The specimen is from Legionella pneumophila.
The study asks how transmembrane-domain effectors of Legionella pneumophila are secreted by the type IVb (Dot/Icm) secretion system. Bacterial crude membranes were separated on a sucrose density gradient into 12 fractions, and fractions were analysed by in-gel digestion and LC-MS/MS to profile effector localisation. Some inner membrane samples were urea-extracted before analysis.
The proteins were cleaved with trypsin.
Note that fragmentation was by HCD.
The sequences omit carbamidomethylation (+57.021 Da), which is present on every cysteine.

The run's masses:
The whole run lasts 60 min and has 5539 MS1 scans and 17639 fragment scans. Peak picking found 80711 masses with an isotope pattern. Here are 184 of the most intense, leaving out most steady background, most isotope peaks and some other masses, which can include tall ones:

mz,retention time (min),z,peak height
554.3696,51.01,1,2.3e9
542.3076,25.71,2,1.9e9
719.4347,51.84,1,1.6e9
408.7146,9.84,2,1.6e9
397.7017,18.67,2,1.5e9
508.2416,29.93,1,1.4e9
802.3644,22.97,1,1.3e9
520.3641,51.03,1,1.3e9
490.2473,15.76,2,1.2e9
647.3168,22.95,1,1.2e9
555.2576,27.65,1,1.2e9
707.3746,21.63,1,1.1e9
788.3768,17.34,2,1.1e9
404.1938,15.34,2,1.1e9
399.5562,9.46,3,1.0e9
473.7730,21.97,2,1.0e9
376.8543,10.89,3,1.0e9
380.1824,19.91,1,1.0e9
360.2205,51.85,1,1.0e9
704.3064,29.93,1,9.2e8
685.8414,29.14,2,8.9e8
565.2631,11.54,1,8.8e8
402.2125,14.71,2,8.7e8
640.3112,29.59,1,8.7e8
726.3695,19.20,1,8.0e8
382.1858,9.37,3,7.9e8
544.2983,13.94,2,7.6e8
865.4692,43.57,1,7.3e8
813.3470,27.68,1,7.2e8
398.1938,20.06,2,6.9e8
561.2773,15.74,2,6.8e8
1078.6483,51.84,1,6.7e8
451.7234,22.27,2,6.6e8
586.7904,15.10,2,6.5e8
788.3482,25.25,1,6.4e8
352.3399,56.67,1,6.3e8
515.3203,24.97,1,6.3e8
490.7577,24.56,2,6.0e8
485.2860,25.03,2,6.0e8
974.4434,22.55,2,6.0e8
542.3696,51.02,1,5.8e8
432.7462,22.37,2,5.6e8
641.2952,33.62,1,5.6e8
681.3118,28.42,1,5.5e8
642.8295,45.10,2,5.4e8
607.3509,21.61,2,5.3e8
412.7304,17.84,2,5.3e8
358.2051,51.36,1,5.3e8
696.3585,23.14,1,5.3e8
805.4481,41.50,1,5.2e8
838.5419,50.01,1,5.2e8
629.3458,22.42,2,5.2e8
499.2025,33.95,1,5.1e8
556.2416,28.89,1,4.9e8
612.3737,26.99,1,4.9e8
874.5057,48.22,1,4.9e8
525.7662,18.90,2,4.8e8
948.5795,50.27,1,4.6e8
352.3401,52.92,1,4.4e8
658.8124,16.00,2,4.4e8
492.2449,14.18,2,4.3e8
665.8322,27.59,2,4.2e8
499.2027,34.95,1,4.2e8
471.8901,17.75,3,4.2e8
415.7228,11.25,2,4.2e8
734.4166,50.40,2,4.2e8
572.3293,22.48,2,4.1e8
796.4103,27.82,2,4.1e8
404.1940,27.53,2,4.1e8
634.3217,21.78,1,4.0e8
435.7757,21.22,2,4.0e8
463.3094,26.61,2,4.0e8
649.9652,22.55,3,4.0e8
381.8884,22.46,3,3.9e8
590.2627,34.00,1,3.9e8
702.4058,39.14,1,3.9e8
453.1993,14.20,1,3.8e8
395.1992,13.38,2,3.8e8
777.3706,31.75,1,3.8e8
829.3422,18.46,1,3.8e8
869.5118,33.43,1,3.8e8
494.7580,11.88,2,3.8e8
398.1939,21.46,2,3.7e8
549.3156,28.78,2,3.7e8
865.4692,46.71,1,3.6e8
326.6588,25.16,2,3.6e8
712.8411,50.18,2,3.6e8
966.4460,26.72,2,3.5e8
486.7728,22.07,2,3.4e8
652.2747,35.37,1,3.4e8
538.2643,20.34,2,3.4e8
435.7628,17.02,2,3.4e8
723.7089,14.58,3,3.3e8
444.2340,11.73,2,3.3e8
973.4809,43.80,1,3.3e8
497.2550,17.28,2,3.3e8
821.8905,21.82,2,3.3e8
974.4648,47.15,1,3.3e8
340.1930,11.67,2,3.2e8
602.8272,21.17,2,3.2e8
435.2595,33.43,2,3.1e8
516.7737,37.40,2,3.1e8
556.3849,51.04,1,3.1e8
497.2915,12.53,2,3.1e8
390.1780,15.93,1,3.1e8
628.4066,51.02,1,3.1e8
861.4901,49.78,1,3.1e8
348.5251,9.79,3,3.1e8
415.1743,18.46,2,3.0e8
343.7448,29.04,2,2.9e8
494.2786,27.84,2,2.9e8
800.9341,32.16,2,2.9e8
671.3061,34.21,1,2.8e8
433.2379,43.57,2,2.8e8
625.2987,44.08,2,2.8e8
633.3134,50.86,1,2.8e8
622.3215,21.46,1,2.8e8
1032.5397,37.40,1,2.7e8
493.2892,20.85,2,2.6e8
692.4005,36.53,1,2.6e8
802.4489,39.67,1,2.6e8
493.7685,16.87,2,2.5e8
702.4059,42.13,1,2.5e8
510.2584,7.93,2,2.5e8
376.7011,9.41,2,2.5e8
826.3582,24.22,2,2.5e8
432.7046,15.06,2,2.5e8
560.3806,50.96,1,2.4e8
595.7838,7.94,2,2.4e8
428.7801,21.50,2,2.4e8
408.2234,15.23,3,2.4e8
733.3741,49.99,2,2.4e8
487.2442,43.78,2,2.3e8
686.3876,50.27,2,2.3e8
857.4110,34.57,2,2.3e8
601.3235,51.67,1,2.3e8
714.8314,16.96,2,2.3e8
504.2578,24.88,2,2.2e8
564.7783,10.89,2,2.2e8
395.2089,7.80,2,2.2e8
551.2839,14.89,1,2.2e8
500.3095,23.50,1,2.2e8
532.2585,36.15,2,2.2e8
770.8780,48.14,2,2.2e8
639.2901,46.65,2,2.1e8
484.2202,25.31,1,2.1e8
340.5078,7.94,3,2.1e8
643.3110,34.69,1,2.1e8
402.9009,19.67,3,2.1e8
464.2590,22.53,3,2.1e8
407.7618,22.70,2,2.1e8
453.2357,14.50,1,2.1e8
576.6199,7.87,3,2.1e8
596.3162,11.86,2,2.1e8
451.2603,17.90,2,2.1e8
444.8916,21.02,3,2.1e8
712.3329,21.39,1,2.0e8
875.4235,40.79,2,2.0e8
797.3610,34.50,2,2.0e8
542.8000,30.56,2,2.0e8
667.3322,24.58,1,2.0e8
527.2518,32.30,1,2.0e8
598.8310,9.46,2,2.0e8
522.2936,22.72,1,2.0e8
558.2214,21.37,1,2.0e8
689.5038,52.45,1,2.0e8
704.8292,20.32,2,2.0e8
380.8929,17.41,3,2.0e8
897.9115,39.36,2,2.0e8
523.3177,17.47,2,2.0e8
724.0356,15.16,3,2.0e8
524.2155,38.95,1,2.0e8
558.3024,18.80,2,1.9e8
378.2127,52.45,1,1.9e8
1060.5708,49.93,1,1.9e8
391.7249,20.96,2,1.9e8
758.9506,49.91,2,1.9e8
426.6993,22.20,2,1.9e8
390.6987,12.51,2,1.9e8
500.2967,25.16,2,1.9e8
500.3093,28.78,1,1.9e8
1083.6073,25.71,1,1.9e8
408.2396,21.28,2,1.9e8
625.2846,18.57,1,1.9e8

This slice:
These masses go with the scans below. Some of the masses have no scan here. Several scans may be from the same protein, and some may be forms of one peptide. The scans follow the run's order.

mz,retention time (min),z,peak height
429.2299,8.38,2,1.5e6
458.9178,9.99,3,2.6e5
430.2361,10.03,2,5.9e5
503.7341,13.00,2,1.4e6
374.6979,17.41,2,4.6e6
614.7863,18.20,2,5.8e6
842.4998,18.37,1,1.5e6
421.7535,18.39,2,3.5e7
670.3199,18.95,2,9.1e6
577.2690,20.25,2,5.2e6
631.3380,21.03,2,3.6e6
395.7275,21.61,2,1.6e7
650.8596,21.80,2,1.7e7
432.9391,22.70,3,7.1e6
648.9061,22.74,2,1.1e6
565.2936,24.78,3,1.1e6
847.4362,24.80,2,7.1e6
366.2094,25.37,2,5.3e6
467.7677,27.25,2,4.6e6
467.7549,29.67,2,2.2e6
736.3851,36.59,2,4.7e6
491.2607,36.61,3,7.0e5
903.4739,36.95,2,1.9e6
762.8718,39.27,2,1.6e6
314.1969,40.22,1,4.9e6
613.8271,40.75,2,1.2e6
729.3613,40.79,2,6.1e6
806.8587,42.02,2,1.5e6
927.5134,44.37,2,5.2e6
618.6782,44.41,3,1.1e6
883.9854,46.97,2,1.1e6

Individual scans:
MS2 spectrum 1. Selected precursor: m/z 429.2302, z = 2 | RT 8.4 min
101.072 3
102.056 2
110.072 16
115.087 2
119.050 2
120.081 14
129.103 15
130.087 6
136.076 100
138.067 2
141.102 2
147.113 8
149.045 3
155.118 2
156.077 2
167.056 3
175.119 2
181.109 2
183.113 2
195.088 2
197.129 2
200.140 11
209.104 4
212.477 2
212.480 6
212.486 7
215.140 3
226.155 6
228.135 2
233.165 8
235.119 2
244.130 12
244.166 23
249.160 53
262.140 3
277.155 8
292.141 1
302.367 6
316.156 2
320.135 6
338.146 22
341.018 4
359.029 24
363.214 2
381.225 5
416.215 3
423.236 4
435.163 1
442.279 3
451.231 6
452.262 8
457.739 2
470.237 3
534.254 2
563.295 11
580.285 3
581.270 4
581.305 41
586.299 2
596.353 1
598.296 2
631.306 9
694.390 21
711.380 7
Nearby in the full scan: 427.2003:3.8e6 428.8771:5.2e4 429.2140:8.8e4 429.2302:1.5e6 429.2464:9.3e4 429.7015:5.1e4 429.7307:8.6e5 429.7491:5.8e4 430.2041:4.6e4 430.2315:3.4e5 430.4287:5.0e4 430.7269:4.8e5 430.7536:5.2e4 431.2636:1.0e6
Assignments:
| m/z | ion |
|---|---|
| 147.11 | y1 +K |
| 244.17 | y2 +P |
| 381.23 | y3 +H |
| 452.26 | y4 +A |
| 581.31 | y5 +E |
| 694.39 | y6 +L |
| 277.16 | b2 +YL |
| 129.10 | y1-H2O |
| 130.09 | y1-NH3 |
| 226.16 | y2-H2O |
| 363.21 | y3-H2O |
| 563.30 | y5-H2O |
| 249.16 | a2 |
| 181.11 | int. AH-CO |
| 209.10 | int. AH |
| 235.12 | int. HP |
| 320.14 | int. EAH-H2O |
| 338.15 | int. EAH |
| 451.23 | int. LEAH |
| 102.06 | immonium E |
| 110.07 | immonium H |
| 136.08 | immonium Y |
Sequences that fit:
1) YLEAHPK - 99%

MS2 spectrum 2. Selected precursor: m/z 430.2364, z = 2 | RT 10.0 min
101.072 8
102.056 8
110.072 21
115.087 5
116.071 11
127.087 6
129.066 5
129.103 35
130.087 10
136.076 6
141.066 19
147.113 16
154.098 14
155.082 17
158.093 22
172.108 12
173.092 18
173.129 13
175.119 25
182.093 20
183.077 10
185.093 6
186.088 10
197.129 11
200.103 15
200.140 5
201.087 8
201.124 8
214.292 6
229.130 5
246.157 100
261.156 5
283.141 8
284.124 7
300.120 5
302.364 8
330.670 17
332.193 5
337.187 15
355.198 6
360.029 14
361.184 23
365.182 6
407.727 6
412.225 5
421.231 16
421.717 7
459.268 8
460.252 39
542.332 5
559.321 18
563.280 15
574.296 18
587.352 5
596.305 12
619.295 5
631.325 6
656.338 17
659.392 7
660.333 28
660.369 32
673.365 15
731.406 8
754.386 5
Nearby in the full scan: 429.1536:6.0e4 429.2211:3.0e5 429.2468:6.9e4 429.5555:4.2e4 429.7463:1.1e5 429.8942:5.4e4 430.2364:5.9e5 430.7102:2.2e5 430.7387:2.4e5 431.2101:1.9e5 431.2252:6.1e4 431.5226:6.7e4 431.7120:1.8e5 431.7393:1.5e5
Assignments:
| m/z | ion |
|---|---|
| 175.12 | y1 +R |
| 246.16 | y2 +A |
| 361.18 | y3 +D |
| 460.25 | y4 +V |
| 559.32 | y5 +V |
| 660.37 | y6 +T |
| 731.41 | y7 +A |
| 200.10 | b2 +QA |
| 158.09 | y1-NH3 |
| 229.13 | y2-NH3 |
| 182.09 | b2-H2O |
| 183.08 | b2-NH3 |
| 283.14 | b3-H2O |
| 284.12 | b3-NH3 |
| 596.31 | b6-H2O |
| 101.07 | a1 |
| 172.11 | a2 |
| 421.23 | parent-H2O^2 |
| 155.08 | int. AT-H2O |
| 173.09 | int. AT |
| 173.13 | int. TV-CO |
| 201.12 | int. TV |
Sequences that fit:
1) QATVVDAR - 99%

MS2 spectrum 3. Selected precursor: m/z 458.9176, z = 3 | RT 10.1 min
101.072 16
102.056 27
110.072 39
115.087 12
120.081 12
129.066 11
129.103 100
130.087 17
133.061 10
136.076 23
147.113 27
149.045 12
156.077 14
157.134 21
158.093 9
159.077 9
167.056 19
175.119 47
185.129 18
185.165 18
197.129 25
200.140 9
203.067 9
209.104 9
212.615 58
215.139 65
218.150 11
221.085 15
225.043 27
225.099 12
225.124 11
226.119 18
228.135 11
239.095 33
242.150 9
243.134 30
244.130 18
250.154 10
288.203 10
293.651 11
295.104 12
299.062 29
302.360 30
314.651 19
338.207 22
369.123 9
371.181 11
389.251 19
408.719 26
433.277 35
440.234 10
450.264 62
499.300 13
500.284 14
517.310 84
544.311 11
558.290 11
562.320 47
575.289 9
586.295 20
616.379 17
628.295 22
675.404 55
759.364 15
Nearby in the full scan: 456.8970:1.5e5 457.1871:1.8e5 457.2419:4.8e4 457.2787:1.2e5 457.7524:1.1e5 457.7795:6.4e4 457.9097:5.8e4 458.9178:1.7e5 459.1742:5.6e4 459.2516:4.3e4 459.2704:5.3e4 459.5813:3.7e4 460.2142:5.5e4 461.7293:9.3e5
Assignments:
| m/z | ion |
|---|---|
| 175.12 | y1 +R |
| 288.20 | y2 +I |
| 389.25 | y3 +T |
| 517.31 | y4 +Q |
| 616.38 | y5 +V |
| 558.29 | b5 |
| 759.36 | b7 +NS |
| 158.09 | y1-NH3 |
| 499.30 | y4-H2O |
| 500.28 | y4-NH3 |
| 250.15 | y4-H2O^2 |
| 371.18 | b7-H2O^2 |
| 101.07 | immonium Q |
| 102.06 | immonium E |
Sequences that fit:
1) KTEAQNSVQTIR - 99%

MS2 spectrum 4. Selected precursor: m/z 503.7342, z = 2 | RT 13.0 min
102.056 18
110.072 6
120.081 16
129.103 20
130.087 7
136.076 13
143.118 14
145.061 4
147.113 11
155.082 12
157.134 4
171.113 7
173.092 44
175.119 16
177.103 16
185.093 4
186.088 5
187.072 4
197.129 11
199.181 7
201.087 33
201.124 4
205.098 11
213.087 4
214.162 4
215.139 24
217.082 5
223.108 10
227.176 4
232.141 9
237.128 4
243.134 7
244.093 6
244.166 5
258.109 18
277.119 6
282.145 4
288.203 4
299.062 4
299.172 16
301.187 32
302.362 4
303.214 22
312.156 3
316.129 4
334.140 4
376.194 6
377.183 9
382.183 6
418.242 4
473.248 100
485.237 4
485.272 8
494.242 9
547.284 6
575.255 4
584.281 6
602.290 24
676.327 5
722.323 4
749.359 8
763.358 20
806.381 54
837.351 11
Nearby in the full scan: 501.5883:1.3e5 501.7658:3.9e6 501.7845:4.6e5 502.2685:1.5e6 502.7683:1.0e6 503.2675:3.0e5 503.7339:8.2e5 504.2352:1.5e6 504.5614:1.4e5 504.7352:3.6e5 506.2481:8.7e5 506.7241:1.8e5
Assignments:
| m/z | ion |
|---|---|
| 175.12 | y1 +R |
| 232.14 | y2 +G |
| 376.19 | y4 +GS |
| 473.25 | y5 +P |
| 237.13 | y5^2 |
| 602.29 | y6 +E |
| 749.36 | y7 +F |
| 806.38 | y8 +G |
| 201.09 | b2 +AE |
| 258.11 | b3 +G |
| 584.28 | y6-H2O |
| 173.09 | a2 |
| 145.06 | int. GS |
| 155.08 | int. PG |
| 177.10 | int. GF-CO |
| 187.07 | int. EG |
| 205.10 | int. GF |
| 277.12 | int. FE |
| 316.13 | int. EGF-H2O |
| 334.14 | int. EGF |
| 102.06 | immonium E |
| 120.08 | immonium F |
Sequences that fit:
1) AEGFEPGSGR - 99%

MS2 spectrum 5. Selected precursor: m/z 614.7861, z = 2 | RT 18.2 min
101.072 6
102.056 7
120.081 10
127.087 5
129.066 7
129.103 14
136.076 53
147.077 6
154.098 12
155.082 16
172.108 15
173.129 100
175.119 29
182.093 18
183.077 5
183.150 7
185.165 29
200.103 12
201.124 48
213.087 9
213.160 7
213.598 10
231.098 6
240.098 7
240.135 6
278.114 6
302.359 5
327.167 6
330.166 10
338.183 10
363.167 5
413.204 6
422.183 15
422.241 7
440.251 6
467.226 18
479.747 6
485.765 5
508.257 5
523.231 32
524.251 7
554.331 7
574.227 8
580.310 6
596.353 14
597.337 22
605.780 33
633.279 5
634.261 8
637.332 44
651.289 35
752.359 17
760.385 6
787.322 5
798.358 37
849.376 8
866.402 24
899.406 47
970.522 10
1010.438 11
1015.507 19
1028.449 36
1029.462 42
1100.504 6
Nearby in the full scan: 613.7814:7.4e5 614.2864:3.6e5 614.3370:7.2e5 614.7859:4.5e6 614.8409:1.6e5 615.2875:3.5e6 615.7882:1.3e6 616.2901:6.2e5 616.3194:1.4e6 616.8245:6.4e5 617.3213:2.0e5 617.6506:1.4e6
Assignments:
| m/z | ion |
|---|---|
| 175.12 | y1 +R |
| 422.18 | y3 +SC |
| 523.23 | y4 +T |
| 651.29 | y5 +Q |
| 798.36 | y6 +F |
| 899.41 | y7 +T |
| 1028.45 | y8 +E |
| 201.12 | b2 +SL |
| 330.17 | b3 +E |
| 633.28 | y5-H2O |
| 634.26 | y5-NH3 |
| 1010.44 | y8-H2O |
| 413.20 | b4-H2O |
| 173.13 | a2 |
| 605.78 | parent-H2O^2 |
| 213.09 | int. ET-H2O |
| 231.10 | int. ET |
| 101.07 | immonium Q |
| 102.06 | immonium E |
| 120.08 | immonium F |
Sequences that fit:
1) SLETFQTSCR - 99%

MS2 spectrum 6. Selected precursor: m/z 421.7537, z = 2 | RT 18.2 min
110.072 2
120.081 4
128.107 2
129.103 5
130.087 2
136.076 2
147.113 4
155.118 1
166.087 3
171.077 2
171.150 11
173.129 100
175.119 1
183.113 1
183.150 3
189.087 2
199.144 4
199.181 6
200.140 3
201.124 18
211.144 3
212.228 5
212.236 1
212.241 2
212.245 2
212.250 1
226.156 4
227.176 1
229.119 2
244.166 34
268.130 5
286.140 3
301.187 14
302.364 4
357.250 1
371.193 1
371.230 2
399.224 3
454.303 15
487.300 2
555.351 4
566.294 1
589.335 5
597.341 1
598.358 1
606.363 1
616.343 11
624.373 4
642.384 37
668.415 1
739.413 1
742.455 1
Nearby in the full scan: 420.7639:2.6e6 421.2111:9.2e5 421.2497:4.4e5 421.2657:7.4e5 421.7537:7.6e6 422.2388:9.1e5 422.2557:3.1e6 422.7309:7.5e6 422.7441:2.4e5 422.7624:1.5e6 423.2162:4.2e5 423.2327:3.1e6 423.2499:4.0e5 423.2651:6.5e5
Assignments:
| m/z | ion |
|---|---|
| 147.11 | y1 +K |
| 244.17 | y2 +P |
| 357.25 | y3 +L |
| 454.30 | y4 +P |
| 555.35 | y5 +T |
| 642.38 | y6 +S |
| 201.12 | b2 +SL |
| 129.10 | y1-H2O |
| 130.09 | y1-NH3 |
| 226.16 | y2-H2O |
| 624.37 | y6-H2O |
| 183.11 | b2-H2O |
| 371.19 | b4-H2O |
| 173.13 | a2 |
| 171.08 | int. ST-H2O |
| 183.15 | int. PL-CO |
| 189.09 | int. ST |
| 211.14 | int. PL |
| 268.13 | int. STP-H2O |
| 286.14 | int. STP |
| 399.22 | int. LSTP |
Sequences that fit:
1) SLSTPLPK - 99%

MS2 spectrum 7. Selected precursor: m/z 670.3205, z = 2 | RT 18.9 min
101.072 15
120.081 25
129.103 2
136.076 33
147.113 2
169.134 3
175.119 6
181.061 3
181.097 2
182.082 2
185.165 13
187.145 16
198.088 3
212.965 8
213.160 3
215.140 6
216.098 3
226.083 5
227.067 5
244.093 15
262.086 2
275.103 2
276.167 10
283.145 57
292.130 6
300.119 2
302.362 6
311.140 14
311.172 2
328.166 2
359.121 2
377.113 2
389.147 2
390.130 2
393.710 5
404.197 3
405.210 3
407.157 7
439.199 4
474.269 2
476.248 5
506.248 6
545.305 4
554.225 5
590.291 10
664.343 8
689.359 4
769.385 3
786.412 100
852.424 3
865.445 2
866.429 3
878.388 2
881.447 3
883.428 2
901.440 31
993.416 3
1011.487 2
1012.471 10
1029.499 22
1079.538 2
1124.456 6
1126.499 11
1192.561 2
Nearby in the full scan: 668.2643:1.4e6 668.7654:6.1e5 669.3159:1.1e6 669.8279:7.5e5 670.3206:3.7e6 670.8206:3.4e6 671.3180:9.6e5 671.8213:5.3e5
Assignments:
| m/z | ion |
|---|---|
| 175.12 | y1 +R |
| 276.17 | y2 +T |
| 405.21 | y3 +E |
| 476.25 | y4 +A |
| 590.29 | y5 +N |
| 689.36 | y6 +V |
| 786.41 | y7 +P |
| 393.71 | y7^2 |
| 901.44 | y8 +D |
| 1029.50 | y9 +Q |
| 1192.56 | y10 +Y |
| 311.14 | b2 +FY |
| 439.20 | b3 +Q |
| 554.23 | b4 +D |
| 769.39 | y7-NH3 |
| 883.43 | y8-H2O |
| 1011.49 | y9-H2O |
| 1012.47 | y9-NH3 |
| 506.25 | y9-H2O^2 |
| 283.15 | a2 |
| 216.10 | int. QD-CO |
| 244.09 | int. QD |
| 292.13 | int. YQ |
| 311.17 | int. PVN |
| 407.16 | int. YQD |
| 101.07 | immonium Q |
| 120.08 | immonium F |
| 136.08 | immonium Y |
Sequences that fit:
1) FYQDPVNAETR - 99%

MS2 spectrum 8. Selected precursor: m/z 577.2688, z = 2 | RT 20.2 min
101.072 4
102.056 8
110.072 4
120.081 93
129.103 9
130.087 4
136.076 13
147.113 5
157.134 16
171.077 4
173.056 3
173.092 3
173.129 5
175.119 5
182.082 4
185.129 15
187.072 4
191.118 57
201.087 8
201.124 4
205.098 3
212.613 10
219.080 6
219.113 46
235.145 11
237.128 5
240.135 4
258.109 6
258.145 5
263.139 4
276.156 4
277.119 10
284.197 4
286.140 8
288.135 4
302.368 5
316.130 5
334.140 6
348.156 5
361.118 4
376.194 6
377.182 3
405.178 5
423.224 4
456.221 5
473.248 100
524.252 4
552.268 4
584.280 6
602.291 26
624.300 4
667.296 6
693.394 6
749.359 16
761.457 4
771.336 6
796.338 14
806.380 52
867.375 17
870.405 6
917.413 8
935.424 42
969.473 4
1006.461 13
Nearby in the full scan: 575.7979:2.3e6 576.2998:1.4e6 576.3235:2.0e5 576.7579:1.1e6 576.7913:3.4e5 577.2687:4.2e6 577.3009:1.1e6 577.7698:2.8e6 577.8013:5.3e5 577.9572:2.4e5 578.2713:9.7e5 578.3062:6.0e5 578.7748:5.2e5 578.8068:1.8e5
Compared with scan 4, this peptide measures about 147.07 Da heavier. The peaks in common include that scan's y1, y4, y5, y5^2, y6, y7 and y8. Moved by the same mass: scan 4's b2 to 348.16 (b3 here), b3 to 405.18 (b4 here).
Assignments:
| m/z | ion |
|---|---|
| 175.12 | y1 +R |
| 376.19 | y4 +GSG |
| 473.25 | y5 +P |
| 237.13 | y5^2 |
| 602.29 | y6 +E |
| 749.36 | y7 +F |
| 806.38 | y8 +G |
| 935.42 | y9 +E |
| 1006.46 | y10 +A |
| 219.11 | b2 +FA |
| 348.16 | b3 +E |
| 405.18 | b4 +G |
| 456.22 | y5-NH3 |
| 584.28 | y6-H2O |
| 917.41 | y9-H2O |
| 191.12 | a2 |
| 377.18 | a4 |
| 173.09 | int. AE-CO |
| 187.07 | int. EG |
| 201.09 | int. AE |
| 205.10 | int. GF |
| 258.11 | int. AEG |
| 277.12 | int. FE |
| 316.13 | int. EGF-H2O |
| 334.14 | int. EGF |
| 102.06 | immonium E |
| 120.08 | immonium F |
Sequences that fit:
1) FAEGFEPGSGR - 99%

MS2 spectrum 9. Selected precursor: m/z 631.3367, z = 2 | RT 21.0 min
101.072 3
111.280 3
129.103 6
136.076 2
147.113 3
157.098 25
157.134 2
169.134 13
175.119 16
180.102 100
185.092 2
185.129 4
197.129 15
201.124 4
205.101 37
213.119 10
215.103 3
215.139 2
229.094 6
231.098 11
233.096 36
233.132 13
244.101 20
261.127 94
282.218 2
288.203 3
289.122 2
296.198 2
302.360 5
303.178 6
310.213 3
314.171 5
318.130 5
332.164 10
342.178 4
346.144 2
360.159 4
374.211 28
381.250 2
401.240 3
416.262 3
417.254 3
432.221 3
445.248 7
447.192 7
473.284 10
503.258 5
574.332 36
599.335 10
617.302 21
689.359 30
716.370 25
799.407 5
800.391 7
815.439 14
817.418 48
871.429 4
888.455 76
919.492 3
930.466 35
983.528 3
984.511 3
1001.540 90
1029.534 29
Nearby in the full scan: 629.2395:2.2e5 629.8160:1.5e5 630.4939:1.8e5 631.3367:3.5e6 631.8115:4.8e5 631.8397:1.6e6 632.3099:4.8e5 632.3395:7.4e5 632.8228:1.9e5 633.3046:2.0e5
Assignments:
| m/z | ion |
|---|---|
| 175.12 | y1 +R |
| 288.20 | y2 +I |
| 416.26 | y4 +GA |
| 473.28 | y5 +G |
| 574.33 | y6 +T |
| 689.36 | y7 +D |
| 817.42 | y8 +Q |
| 888.46 | y9 +A |
| 1001.54 | y10 +I |
| 261.13 | b2 +LM[+15.9949] |
| 374.21 | b3 +I |
| 445.25 | b4 +A |
| 799.41 | y8-H2O |
| 800.39 | y8-NH3 |
| 871.43 | y9-NH3 |
| 983.53 | y10-H2O |
| 984.51 | y10-NH3 |
| 197.13 | b2-CH4SO |
| 310.21 | b3-CH4SO |
| 381.25 | b4-CH4SO |
| 233.13 | a2 |
| 417.25 | a4 |
| 599.34 | parent-CH4SO^2 |
| 157.13 | int. IA-CO |
| 185.13 | int. IA |
| 332.16 | int. M[+15.9949]IA |
| 101.07 | immonium Q |
Sequences that fit:
1) LM[+15.9949]IAQDTGGAIR - 99%

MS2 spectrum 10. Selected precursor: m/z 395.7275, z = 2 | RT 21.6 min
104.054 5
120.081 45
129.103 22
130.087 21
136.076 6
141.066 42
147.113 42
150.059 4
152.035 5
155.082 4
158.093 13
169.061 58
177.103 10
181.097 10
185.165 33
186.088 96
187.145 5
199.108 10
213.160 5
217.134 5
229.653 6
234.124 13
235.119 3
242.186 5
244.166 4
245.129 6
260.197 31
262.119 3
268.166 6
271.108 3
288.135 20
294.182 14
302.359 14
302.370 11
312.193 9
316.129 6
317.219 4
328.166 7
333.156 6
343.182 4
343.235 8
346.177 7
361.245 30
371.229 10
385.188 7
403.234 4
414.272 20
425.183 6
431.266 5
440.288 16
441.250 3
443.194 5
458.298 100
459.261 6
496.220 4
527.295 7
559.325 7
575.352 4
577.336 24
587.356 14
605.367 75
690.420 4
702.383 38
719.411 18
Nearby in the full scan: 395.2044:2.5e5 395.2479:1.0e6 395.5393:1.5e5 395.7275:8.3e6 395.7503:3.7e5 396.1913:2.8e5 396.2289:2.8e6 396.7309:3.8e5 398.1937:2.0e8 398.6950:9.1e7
Assignments:
| m/z | ion |
|---|---|
| 147.11 | y1 +K |
| 260.20 | y2 +L |
| 361.25 | y3 +T |
| 458.30 | y4 +P |
| 229.65 | y4^2 |
| 605.37 | y5 +F |
| 719.41 | y6 +N |
| 186.09 | b2 +AN |
| 333.16 | b3 +F |
| 129.10 | y1-H2O |
| 130.09 | y1-NH3 |
| 242.19 | y2-H2O |
| 343.24 | y3-H2O |
| 440.29 | y4-H2O |
| 587.36 | y5-H2O |
| 294.18 | y5-H2O^2 |
| 702.38 | y6-NH3 |
| 169.06 | b2-NH3 |
| 316.13 | b3-NH3 |
| 158.09 | a2 |
| 181.10 | int. PT-H2O |
| 199.11 | int. PT |
| 217.13 | int. FP-CO |
| 234.12 | int. NF-CO |
| 245.13 | int. FP |
| 262.12 | int. NF |
| 312.19 | int. PTL |
| 328.17 | int. FPT-H2O |
| 346.18 | int. FPT |
| 459.26 | int. FPTL |
| 120.08 | immonium F |
Sequences that fit:
1) ANFPTLK - 99%

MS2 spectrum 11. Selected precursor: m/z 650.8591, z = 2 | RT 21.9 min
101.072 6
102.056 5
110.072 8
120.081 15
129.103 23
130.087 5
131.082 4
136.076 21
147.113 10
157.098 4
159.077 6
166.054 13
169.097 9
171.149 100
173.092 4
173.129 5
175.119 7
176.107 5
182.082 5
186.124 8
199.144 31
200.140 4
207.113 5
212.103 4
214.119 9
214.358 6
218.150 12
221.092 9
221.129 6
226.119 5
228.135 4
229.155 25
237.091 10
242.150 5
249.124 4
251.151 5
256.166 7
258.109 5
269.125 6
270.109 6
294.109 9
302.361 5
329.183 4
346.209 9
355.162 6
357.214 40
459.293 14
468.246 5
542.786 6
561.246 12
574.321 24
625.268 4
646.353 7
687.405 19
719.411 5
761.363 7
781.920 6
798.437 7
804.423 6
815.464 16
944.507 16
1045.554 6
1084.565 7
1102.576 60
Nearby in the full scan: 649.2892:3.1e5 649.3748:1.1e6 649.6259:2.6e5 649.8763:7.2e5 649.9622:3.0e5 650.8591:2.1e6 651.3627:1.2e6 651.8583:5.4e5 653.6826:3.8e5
Assignments:
| m/z | ion |
|---|---|
| 147.11 | y1 +K |
| 218.15 | y2 +A |
| 346.21 | y3 +Q |
| 459.29 | y4 +L |
| 574.32 | y5 +D |
| 687.41 | y6 +I |
| 815.46 | y7 +Q |
| 944.51 | y8 +E |
| 1045.55 | y9 +T |
| 1102.58 | y10 +G |
| 199.14 | b2 +VV |
| 256.17 | b3 +G |
| 357.21 | b4 +T |
| 129.10 | y1-H2O |
| 130.09 | y1-NH3 |
| 200.14 | y2-H2O |
| 329.18 | y3-NH3 |
| 798.44 | y7-NH3 |
| 1084.57 | y10-H2O |
| 542.79 | y10-H2O^2 |
| 468.25 | b5-H2O |
| 171.15 | a2 |
| 131.08 | int. GT-CO |
| 157.10 | int. VG |
| 159.08 | int. GT |
| 242.15 | int. QI |
| 258.11 | int. EQ |
| 101.07 | immonium Q |
| 102.06 | immonium E |
Sequences that fit:
1) VVGTEQIDLQAK - 99%

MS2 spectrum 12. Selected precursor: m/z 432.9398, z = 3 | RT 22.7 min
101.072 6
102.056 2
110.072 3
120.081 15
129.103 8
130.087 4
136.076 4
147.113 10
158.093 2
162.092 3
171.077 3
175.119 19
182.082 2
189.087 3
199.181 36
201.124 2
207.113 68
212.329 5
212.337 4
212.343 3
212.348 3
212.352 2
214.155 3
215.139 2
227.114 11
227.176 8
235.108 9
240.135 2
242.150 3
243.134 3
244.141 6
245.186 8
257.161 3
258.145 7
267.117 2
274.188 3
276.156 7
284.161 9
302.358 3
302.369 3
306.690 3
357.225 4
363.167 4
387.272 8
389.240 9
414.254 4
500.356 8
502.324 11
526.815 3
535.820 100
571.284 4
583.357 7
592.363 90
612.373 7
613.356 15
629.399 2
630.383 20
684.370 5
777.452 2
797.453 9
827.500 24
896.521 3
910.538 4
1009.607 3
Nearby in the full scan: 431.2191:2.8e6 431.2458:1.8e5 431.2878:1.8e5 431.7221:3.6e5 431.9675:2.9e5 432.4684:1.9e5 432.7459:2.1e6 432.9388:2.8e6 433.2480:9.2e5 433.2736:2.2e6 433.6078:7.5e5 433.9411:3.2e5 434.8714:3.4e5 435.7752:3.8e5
Assignments:
| m/z | ion |
|---|---|
| 175.12 | y1 +R |
| 274.19 | y2 +V |
| 387.27 | y3 +I |
| 500.36 | y4 +I |
| 629.40 | y5 +E |
| 827.50 | y7 +PT |
| 414.25 | y7^2 |
| 535.82 | y9^2 +SR |
| 592.36 | y10^2 +L |
| 227.18 | b2 +IL |
| 797.45 | b7 |
| 910.54 | b8 +I |
| 158.09 | y1-NH3 |
| 257.16 | y2-NH3 |
| 612.37 | y5-NH3 |
| 306.69 | y5-NH3^2 |
| 526.82 | y9-H2O^2 |
| 583.36 | y10-H2O^2 |
| 199.18 | a2 |
| 201.12 | int. LS |
| 215.14 | int. EI-CO |
| 243.13 | int. EI |
| 244.14 | int. SR |
| 357.23 | int. LSR |
| 102.06 | immonium E |
Sequences that fit:
1) ILSRPTEIIVR - 99%
Probable co-eluting peptide: SFQIIEK, 2+, precursor 432.75. Ions: y1 147.11, b2 235.11, y2 276.16, b3 363.17, y3 389.24, y4 502.32, y5 630.38, y6 777.45

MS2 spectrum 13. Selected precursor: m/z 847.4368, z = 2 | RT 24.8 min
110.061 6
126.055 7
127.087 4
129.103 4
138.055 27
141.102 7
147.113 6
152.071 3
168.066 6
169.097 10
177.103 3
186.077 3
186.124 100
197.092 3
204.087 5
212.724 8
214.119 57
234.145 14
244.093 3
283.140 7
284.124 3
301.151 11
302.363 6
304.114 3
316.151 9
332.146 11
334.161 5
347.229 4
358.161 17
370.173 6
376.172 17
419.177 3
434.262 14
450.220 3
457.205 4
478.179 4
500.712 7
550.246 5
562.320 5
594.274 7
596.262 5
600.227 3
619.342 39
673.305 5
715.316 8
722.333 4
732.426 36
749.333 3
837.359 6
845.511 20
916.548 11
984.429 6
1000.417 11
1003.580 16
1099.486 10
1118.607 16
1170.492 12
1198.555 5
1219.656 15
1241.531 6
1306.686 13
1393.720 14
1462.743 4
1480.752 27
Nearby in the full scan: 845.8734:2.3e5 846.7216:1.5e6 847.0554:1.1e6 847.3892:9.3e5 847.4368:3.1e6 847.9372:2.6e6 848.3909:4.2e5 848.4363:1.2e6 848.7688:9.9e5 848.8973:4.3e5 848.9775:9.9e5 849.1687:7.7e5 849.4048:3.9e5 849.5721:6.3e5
Assignments:
| m/z | ion |
|---|---|
| 147.11 | y1 +K |
| 234.15 | y2 +S |
| 347.23 | y3 +I |
| 434.26 | y4 +S |
| 562.32 | y5 +Q |
| 619.34 | y6 +G |
| 732.43 | y7 +L |
| 845.51 | y8 +I |
| 916.55 | y9 +A |
| 1003.58 | y10 +S |
| 1118.61 | y11 +D |
| 1219.66 | y12 +T |
| 1306.69 | y13 +S |
| 1393.72 | y14 +S |
| 1480.75 | y15 +S |
| 214.12 | b2 +NV |
| 301.15 | b3 +S |
| 129.10 | y1-H2O |
| 1462.74 | y15-H2O |
| 197.09 | b2-NH3 |
| 283.14 | b3-H2O |
| 284.12 | b3-NH3 |
| 370.17 | b4-H2O |
| 457.21 | b5-H2O |
| 186.12 | a2 |
| 304.11 | int. STD |
Sequences that fit:
1) NVSSSTDSAILGQSISK - 99%

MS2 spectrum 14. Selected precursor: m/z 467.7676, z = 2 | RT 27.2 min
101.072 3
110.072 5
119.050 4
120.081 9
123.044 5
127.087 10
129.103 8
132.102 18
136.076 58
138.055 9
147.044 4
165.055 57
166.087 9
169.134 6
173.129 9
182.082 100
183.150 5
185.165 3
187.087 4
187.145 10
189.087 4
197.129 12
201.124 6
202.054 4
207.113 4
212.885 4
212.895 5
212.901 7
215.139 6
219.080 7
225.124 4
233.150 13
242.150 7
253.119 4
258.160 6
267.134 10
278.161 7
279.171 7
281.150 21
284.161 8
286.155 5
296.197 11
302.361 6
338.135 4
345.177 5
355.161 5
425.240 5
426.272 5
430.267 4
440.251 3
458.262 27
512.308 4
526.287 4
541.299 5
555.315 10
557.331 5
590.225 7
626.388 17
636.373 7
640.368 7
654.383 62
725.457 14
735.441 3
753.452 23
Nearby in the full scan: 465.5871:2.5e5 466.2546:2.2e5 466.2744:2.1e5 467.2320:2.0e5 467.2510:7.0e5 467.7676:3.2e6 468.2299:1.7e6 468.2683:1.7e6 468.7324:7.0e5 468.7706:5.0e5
Assignments:
| m/z | ion |
|---|---|
| 182.08 | y1 +Y |
| 281.15 | y2 +V |
| 345.18 | b3 +KTD |
| 458.26 | b4 +L |
| 555.32 | b5 +P |
| 278.16 | b5^2 |
| 654.38 | b6 +V |
| 753.45 | b7 +V |
| 440.25 | b4-H2O |
| 636.37 | b6-H2O |
| 735.44 | b7-H2O |
| 430.27 | a4 |
| 626.39 | a6 |
| 725.46 | a7 |
| 169.13 | int. PV-CO |
| 197.13 | int. PV |
| 296.20 | int. PVV |
| 425.24 | int. DLPV |
| 136.08 | immonium Y |
Sequences that fit:
1) KTDLPVVY - 98%

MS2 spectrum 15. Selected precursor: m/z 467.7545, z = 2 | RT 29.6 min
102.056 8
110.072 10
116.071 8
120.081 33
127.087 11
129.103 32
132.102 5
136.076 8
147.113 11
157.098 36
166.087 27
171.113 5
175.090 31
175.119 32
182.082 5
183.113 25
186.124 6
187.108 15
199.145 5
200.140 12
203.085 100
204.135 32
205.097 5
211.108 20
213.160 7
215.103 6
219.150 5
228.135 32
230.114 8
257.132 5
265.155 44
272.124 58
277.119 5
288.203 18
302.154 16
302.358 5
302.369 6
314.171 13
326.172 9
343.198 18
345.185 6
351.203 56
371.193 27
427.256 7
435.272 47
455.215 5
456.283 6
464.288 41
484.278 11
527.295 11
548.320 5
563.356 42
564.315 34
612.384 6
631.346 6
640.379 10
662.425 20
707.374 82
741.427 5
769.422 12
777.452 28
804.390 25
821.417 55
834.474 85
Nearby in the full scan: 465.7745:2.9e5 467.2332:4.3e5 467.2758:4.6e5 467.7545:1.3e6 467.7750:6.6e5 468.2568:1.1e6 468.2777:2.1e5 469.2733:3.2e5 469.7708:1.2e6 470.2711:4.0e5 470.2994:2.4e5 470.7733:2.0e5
Assignments:
| m/z | ion |
|---|---|
| 175.12 | y1 +R |
| 564.32 | y4 +FIE |
| 707.37 | y5 +E[+14.0157] |
| 821.42 | y6 +N |
| 228.14 | b2 +IN |
| 371.19 | b3 +E[+14.0157] |
| 631.35 | b5 +FI |
| 345.19 | y5-H2O^2 |
| 804.39 | y6-NH3 |
| 211.11 | b2-NH3 |
| 200.14 | a2 |
| 343.20 | a3 |
| 102.06 | immonium E |
| 120.08 | immonium F |
Sequences that fit:
1) INE[+14.0157]FIER - 90%

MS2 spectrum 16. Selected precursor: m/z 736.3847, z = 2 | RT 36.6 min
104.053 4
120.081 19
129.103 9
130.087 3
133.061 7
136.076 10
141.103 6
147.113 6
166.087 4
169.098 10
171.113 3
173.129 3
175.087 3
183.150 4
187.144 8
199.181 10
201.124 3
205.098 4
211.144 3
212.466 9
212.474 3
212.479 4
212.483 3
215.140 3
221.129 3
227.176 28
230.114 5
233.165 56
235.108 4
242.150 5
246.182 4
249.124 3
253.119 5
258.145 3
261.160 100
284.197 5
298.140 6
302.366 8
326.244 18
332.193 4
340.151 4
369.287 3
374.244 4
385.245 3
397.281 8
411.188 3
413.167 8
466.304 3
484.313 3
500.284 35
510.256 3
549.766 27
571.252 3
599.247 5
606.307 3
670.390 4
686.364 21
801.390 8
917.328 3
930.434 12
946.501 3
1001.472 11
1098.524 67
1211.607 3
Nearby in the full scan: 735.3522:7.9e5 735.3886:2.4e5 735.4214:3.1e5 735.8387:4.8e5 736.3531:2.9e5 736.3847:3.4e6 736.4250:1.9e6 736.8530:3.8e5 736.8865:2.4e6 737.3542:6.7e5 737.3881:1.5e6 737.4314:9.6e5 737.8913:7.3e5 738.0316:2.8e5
Assignments:
| m/z | ion |
|---|---|
| 147.11 | y1 +K |
| 332.19 | y3 +GQ |
| 500.28 | y5 +PA |
| 686.36 | y6 +W |
| 801.39 | y7 +D |
| 930.43 | y8 +E |
| 1001.47 | y9 +A |
| 1098.52 | y10 +P |
| 549.77 | y10^2 |
| 1211.61 | y11 +I |
| 606.31 | y11^2 |
| 261.16 | b2 +IF |
| 374.24 | b3 +I |
| 129.10 | y1-H2O |
| 130.09 | y1-NH3 |
| 258.15 | y2-NH3 |
| 233.17 | a2 |
| 141.10 | int. PA-CO |
| 169.10 | int. PA |
| 183.15 | int. IP-CO |
| 211.14 | int. IP |
| 298.14 | int. PAE |
| 413.17 | int. PAED |
| 599.25 | int. PAEDW |
| 120.08 | immonium F |
Sequences that fit:
1) IFIPAEDWPAGQK - 99%

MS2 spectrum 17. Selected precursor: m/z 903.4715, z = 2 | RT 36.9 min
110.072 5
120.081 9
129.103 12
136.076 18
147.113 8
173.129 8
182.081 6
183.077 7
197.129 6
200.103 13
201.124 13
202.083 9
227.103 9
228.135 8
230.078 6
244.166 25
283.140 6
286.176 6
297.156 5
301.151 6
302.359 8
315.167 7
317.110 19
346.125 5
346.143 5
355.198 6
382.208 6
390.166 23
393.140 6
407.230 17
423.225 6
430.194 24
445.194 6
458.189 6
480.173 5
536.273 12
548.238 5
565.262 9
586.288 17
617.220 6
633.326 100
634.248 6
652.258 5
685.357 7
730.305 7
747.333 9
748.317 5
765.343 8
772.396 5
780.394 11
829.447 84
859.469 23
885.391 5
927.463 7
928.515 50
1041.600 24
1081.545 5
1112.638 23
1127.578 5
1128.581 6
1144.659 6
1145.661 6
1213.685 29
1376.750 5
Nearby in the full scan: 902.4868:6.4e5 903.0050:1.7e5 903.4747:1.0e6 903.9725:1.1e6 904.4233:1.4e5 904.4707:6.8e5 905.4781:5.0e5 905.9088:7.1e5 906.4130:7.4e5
Assignments:
| m/z | ion |
|---|---|
| 147.11 | y1 +K |
| 244.17 | y2 +P |
| 407.23 | y3 +Y |
| 536.27 | y4 +E |
| 633.33 | y5 +P |
| 829.45 | y7 +PV |
| 928.52 | y8 +V |
| 1041.60 | y9 +I |
| 1112.64 | y10 +A |
| 1213.69 | y11 +T |
| 1376.75 | y12 +Y |
| 201.12 | b2 +LS |
| 315.17 | b3 +N |
| 430.19 | b4 +D |
| 765.34 | b7 +YTA |
| 129.10 | y1-H2O |
| 297.16 | b3-H2O |
| 747.33 | b7-H2O |
| 748.32 | b7-NH3 |
| 173.13 | a2 |
| 197.13 | int. VP |
| 202.08 | int. SN |
| 227.10 | int. PE |
| 230.08 | int. ND |
| 286.18 | int. TAI |
| 317.11 | int. SND |
| 390.17 | int. PEY |
| 393.14 | int. NDY |
| 423.23 | int. PVPE |
| 480.17 | int. SNDY |
| 586.29 | int. PVPEY |
| 136.08 | immonium Y |
Sequences that fit:
1) LSNDYTAIVPVPEYPK - 99%

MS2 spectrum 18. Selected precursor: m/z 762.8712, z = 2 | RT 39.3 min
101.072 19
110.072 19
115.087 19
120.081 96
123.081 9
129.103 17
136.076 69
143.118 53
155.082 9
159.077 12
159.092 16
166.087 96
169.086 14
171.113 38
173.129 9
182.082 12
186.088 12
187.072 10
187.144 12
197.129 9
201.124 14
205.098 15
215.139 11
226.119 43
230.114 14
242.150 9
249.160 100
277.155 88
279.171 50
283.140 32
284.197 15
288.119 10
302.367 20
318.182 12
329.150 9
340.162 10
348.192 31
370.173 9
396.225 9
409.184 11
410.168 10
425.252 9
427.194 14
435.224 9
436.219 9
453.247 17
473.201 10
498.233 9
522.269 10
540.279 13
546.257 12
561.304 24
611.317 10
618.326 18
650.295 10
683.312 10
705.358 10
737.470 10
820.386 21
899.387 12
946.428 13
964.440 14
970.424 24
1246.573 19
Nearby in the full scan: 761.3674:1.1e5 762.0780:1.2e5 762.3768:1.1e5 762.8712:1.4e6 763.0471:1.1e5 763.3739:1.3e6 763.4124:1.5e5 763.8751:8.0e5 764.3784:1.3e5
Assignments:
| m/z | ion |
|---|---|
| 166.09 | y1 +F |
| 279.17 | y2 +L |
| 561.30 | y5 +PQG |
| 618.33 | y6 +G |
| 705.36 | y7 +S |
| 277.16 | b2 +YL |
| 348.19 | b3 +A |
| 435.22 | b4 +S |
| 820.39 | b8 |
| 964.44 | b10 +SG |
| 1246.57 | b13 +PQG |
| 318.18 | y3-H2O |
| 546.26 | b5-H2O |
| 946.43 | b10-H2O |
| 249.16 | a2 |
| 143.12 | int. GL-CO |
| 155.08 | int. GP |
| 159.08 | int. AS |
| 171.11 | int. GL |
| 186.09 | int. AN |
| 226.12 | int. PQ |
| 283.14 | int. GPQ |
| 288.12 | int. ASE |
| 340.16 | int. GPQG |
| 370.17 | int. SGPQ |
| 396.23 | int. PQGL |
| 101.07 | immonium Q |
| 120.08 | immonium F |
| 136.08 | immonium Y |
Sequences that fit:
1) YLASEANASGPQGLF - 99%

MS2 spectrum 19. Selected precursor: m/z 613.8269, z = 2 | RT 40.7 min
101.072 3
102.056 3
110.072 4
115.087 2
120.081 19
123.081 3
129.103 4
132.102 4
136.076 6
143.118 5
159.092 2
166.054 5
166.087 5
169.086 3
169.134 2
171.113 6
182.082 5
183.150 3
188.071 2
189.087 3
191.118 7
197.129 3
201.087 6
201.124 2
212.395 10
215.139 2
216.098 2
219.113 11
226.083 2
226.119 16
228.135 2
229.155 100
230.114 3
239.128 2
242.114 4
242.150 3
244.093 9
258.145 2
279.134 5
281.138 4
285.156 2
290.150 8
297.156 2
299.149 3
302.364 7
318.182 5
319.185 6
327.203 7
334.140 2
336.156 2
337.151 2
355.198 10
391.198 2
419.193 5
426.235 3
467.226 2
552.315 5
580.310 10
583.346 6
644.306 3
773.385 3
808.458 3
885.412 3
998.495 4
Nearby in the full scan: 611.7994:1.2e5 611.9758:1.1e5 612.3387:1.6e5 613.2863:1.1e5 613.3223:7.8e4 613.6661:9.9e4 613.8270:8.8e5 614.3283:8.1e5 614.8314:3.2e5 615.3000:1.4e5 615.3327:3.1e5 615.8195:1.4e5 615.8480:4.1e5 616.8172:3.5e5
Assignments:
| m/z | ion |
|---|---|
| 132.10 | y1 +L |
| 229.16 | y2 +P |
| 583.35 | y6 |
| 808.46 | y8 +PQ |
| 219.11 | b2 +AF |
| 290.15 | b3 +A |
| 419.19 | b4 +E |
| 644.31 | b6 +PQ |
| 885.41 | b9 +PSG |
| 998.50 | b10 +L |
| 191.12 | a2 |
| 391.20 | a4 |
| 143.12 | int. GL-CO |
| 171.11 | int. GL |
| 201.09 | int. AE |
| 226.12 | int. PQ |
| 242.11 | int. PSG |
| 258.15 | int. SGL |
| 355.20 | int. PSGL |
| 467.23 | int. PQPSG |
| 580.31 | int. PQPSGL |
| 101.07 | immonium Q |
| 102.06 | immonium E |
| 120.08 | immonium F |
Sequences that fit:
1) AFAEPQPSGLPL - 99%

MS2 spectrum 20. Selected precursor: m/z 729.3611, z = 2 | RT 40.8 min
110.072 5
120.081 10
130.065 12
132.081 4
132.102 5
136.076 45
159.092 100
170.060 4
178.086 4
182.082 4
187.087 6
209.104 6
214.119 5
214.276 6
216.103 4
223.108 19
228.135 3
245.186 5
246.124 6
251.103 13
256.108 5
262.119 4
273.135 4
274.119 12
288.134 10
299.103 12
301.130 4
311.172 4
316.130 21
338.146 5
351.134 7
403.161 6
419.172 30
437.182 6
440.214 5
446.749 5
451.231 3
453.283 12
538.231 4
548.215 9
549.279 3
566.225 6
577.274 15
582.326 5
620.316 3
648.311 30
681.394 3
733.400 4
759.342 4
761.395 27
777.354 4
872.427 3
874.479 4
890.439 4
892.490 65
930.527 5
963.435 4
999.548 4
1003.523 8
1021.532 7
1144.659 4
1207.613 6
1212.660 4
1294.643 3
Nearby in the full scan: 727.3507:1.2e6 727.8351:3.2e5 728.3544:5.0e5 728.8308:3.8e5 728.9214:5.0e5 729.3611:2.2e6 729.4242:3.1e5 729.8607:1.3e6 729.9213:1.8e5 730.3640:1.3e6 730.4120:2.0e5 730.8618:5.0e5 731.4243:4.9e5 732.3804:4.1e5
Assignments:
| m/z | ion |
|---|---|
| 132.10 | y1 +L |
| 245.19 | y2 +L |
| 453.28 | y4 +HA |
| 582.33 | y5 +E |
| 681.39 | y6 +V |
| 892.49 | y8 +PN |
| 446.75 | y8^2 |
| 1021.53 | y9 +E |
| 1207.61 | y10 +W |
| 1294.64 | y11 +S |
| 251.10 | b2 +YS |
| 437.18 | b3 +W |
| 566.23 | b4 +E |
| 874.48 | y8-H2O |
| 1003.52 | y9-H2O |
| 419.17 | b3-H2O |
| 548.22 | b4-H2O |
| 223.11 | a2 |
| 538.23 | a4 |
| 209.10 | int. HA |
| 214.12 | int. NV |
| 246.12 | int. SW-CO |
| 256.11 | int. SW-H2O |
| 274.12 | int. SW |
| 288.13 | int. WE-CO |
| 311.17 | int. PNV |
| 316.13 | int. WE |
| 338.15 | int. EHA |
| 403.16 | int. SWE |
| 440.21 | int. EPNV |
| 451.23 | int. EHAL |
| 577.27 | int. PNVEH |
| 648.31 | int. PNVEHA |
| 110.07 | immonium H |
| 136.08 | immonium Y |
| 159.09 | immonium W |
Sequences that fit:
1) YSWEPNVEHALL - 99%

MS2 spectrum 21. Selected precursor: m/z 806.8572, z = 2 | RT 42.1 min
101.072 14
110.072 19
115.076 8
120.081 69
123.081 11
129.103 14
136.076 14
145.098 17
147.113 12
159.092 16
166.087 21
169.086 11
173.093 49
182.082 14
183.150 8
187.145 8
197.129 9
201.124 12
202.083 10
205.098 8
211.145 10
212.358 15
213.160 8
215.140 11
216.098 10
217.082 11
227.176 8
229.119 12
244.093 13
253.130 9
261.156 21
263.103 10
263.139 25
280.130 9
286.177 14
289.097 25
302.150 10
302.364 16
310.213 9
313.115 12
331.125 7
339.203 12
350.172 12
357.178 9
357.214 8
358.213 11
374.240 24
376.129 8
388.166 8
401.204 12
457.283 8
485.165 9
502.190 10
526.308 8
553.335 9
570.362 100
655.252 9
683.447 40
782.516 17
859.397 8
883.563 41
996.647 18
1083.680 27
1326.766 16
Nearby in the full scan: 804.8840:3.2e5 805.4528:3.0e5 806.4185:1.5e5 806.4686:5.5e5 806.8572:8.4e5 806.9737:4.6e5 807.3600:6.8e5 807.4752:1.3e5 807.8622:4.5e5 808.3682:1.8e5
Assignments:
| m/z | ion |
|---|---|
| 166.09 | y1 +F |
| 280.13 | y2 +N |
| 655.25 | y5 +CQS |
| 217.08 | b2 +DT |
| 331.13 | b3 +N |
| 502.19 | b5 +GN |
| 859.40 | b8 +PLF |
| 263.10 | y2-NH3 |
| 313.12 | b3-H2O |
| 485.17 | b5-NH3 |
| 101.07 | immonium Q |
| 120.08 | immonium F |
Sequences that fit:
1) DTNGNPLFVCQSNF - 95%

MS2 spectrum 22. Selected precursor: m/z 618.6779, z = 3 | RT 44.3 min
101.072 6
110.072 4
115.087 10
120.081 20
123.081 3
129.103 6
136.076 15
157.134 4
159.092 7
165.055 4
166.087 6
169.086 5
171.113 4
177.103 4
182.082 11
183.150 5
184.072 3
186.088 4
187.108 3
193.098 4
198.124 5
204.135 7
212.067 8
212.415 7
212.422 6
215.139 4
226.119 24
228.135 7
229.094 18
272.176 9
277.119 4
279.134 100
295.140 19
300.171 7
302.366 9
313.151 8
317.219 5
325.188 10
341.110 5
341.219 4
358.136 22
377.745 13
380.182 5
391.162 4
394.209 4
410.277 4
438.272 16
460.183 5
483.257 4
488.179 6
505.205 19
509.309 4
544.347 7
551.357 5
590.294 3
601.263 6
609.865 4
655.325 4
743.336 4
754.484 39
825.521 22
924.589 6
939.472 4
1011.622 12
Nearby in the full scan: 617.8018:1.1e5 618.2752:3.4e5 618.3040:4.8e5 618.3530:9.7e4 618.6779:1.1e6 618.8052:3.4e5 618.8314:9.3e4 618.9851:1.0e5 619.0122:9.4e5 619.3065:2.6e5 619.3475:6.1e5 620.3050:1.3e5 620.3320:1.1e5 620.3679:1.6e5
Assignments:
| m/z | ion |
|---|---|
| 204.14 | y2 +GK |
| 317.22 | y3 +I |
| 544.35 | y5 +NL |
| 754.48 | y7 +PI |
| 377.75 | y7^2 |
| 825.52 | y8 +A |
| 924.59 | y9 +V |
| 1011.62 | y10 +S |
| 229.09 | b2 +NN |
| 358.14 | b3 +E |
| 505.21 | b4 +F |
| 129.10 | y1-H2O |
| 187.11 | y2-NH3 |
| 609.87 | y12-H2O^2 |
| 212.07 | b2-NH3 |
| 341.11 | b3-NH3 |
| 488.18 | b4-NH3 |
| 601.26 | b5-NH3 |
| 295.14 | int. PQS-H2O |
| 313.15 | int. PQS |
| 325.19 | int. PIN |
| 341.22 | int. INL |
| 391.16 | int. NEF |
| 438.27 | int. PINL |
| 483.26 | int. PQSVA |
| 551.36 | int. PINLI |
| 101.07 | immonium Q |
| 120.08 | immonium F |
Sequences that fit:
1) NNEFIPQSVAPINLIGK - 99%

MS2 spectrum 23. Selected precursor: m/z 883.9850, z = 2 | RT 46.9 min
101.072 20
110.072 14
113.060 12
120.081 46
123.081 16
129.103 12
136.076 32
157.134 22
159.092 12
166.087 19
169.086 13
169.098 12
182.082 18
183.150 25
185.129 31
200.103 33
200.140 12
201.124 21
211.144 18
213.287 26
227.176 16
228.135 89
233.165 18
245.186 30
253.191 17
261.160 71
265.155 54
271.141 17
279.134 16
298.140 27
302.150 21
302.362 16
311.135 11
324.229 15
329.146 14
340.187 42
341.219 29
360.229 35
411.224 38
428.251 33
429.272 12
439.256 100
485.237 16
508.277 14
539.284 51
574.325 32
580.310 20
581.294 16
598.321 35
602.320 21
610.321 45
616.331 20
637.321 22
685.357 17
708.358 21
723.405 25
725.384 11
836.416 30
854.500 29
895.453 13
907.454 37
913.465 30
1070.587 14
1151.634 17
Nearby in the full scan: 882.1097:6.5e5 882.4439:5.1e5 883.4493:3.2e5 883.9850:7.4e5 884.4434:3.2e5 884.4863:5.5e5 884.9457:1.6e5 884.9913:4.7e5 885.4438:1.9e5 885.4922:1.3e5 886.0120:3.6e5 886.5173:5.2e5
Assignments: no ion series assigned
Sequences that fit: unassigned

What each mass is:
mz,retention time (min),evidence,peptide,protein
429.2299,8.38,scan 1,YLEAHPK,Membrane-bound lytic murein transglycosylase A (A0AAP3HEN0)
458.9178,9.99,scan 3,KTEAQNSVQTIR,Alpha-2-macroglobulin (A0AAN5T038)
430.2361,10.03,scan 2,QATVVDAR,Alpha-2-macroglobulin (A0AAN5T038)
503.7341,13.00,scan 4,AEGFEPGSGR,Alpha-2-macroglobulin (A0AAN5T038)
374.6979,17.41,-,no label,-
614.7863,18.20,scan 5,SLETFQTSCR,Membrane-bound lytic murein transglycosylase A (A0AAP3HEN0)
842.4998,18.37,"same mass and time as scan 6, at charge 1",SLSTPLPK,Alpha-2-macroglobulin (A0AAN5T038)
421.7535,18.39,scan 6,SLSTPLPK,Alpha-2-macroglobulin (A0AAN5T038)
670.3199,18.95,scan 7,FYQDPVNAETR,Alpha-2-macroglobulin (A0AAN5T038)
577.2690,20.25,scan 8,FAEGFEPGSGR,Alpha-2-macroglobulin (A0AAN5T038)
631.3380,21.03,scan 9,LM[+15.9949]IAQDTGGAIR,Membrane-bound lytic murein transglycosylase A (A0AAP3HEN0)
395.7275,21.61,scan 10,ANFPTLK,Alpha-2-macroglobulin (A0AAN5T038)
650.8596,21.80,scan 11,VVGTEQIDLQAK,Membrane-bound lytic murein transglycosylase A (A0AAP3HEN0)
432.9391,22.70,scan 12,ILSRPTEIIVR,DUF3421 domain-containing protein (A0A129DEE6)
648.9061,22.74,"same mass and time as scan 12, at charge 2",ILSRPTEIIVR,DUF3421 domain-containing protein (A0A129DEE6)
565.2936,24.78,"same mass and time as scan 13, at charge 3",NVSSSTDSAILGQSISK,Alpha-2-macroglobulin (A0AAN5T038)
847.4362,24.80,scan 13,NVSSSTDSAILGQSISK,Alpha-2-macroglobulin (A0AAN5T038)
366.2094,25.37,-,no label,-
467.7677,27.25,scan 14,KTDLPVVY,Alpha-2-macroglobulin (A0AAN5T038)
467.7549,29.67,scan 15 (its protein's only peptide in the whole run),INE[+14.0157]FIER,Lpg2538 family Dot/Icm T4SS effector (A0AAN5KSJ2) (rests on one peptide)
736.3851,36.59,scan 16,IFIPAEDWPAGQK,Alpha-2-macroglobulin (A0AAN5T038)
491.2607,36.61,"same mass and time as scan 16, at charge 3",IFIPAEDWPAGQK,Alpha-2-macroglobulin (A0AAN5T038)
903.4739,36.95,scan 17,LSNDYTAIVPVPEYPK,Alpha-2-macroglobulin (A0AAN5T038)
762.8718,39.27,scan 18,YLASEANASGPQGLF,Alpha-2-macroglobulin (A0AAN5T038)
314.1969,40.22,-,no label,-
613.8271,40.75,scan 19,AFAEPQPSGLPL,Alpha-2-macroglobulin (A0AAN5T038)
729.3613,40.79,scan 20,YSWEPNVEHALL,DUF3421 domain-containing protein (A0A129DEE6)
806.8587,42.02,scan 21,DTNGNPLFVCQSNF,DUF3421 domain-containing protein (A0A129DEE6)
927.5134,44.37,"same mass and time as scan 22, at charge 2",NNEFIPQSVAPINLIGK,Alpha-2-macroglobulin (A0AAN5T038)
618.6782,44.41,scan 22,NNEFIPQSVAPINLIGK,Alpha-2-macroglobulin (A0AAN5T038)
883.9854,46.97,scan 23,no label,-

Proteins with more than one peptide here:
- Scans 1, 5, 9 and 11: 4 peptides of Membrane-bound lytic murein transglycosylase A (O6C86_12375, A0AAP3HEN0). These scans cover residues 51-60, 70-81, 266-272 and 343-354 of its 398 residues.
- Scans 2, 3, 4, 6, 7, 8, 10, 13, 14, 16, 17, 18, 19 and 22: 14 peptides of Alpha-2-macroglobulin (JBJ86_02540, A0AAN5T038). These scans cover residues 105-121, 146-158, 195-205, 281-297, 381-388, 429-444, 539-553, 632-638, 715-734, 905-915, 1100-1111 and 1257-1264 of its 1921 residues.
- Scans 12, 20 and 21: 3 peptides of DUF3421 domain-containing protein (JBK99_11680, A0A129DEE6). These scans cover residues 94-105, 109-122 and 154-164 of its 181 residues.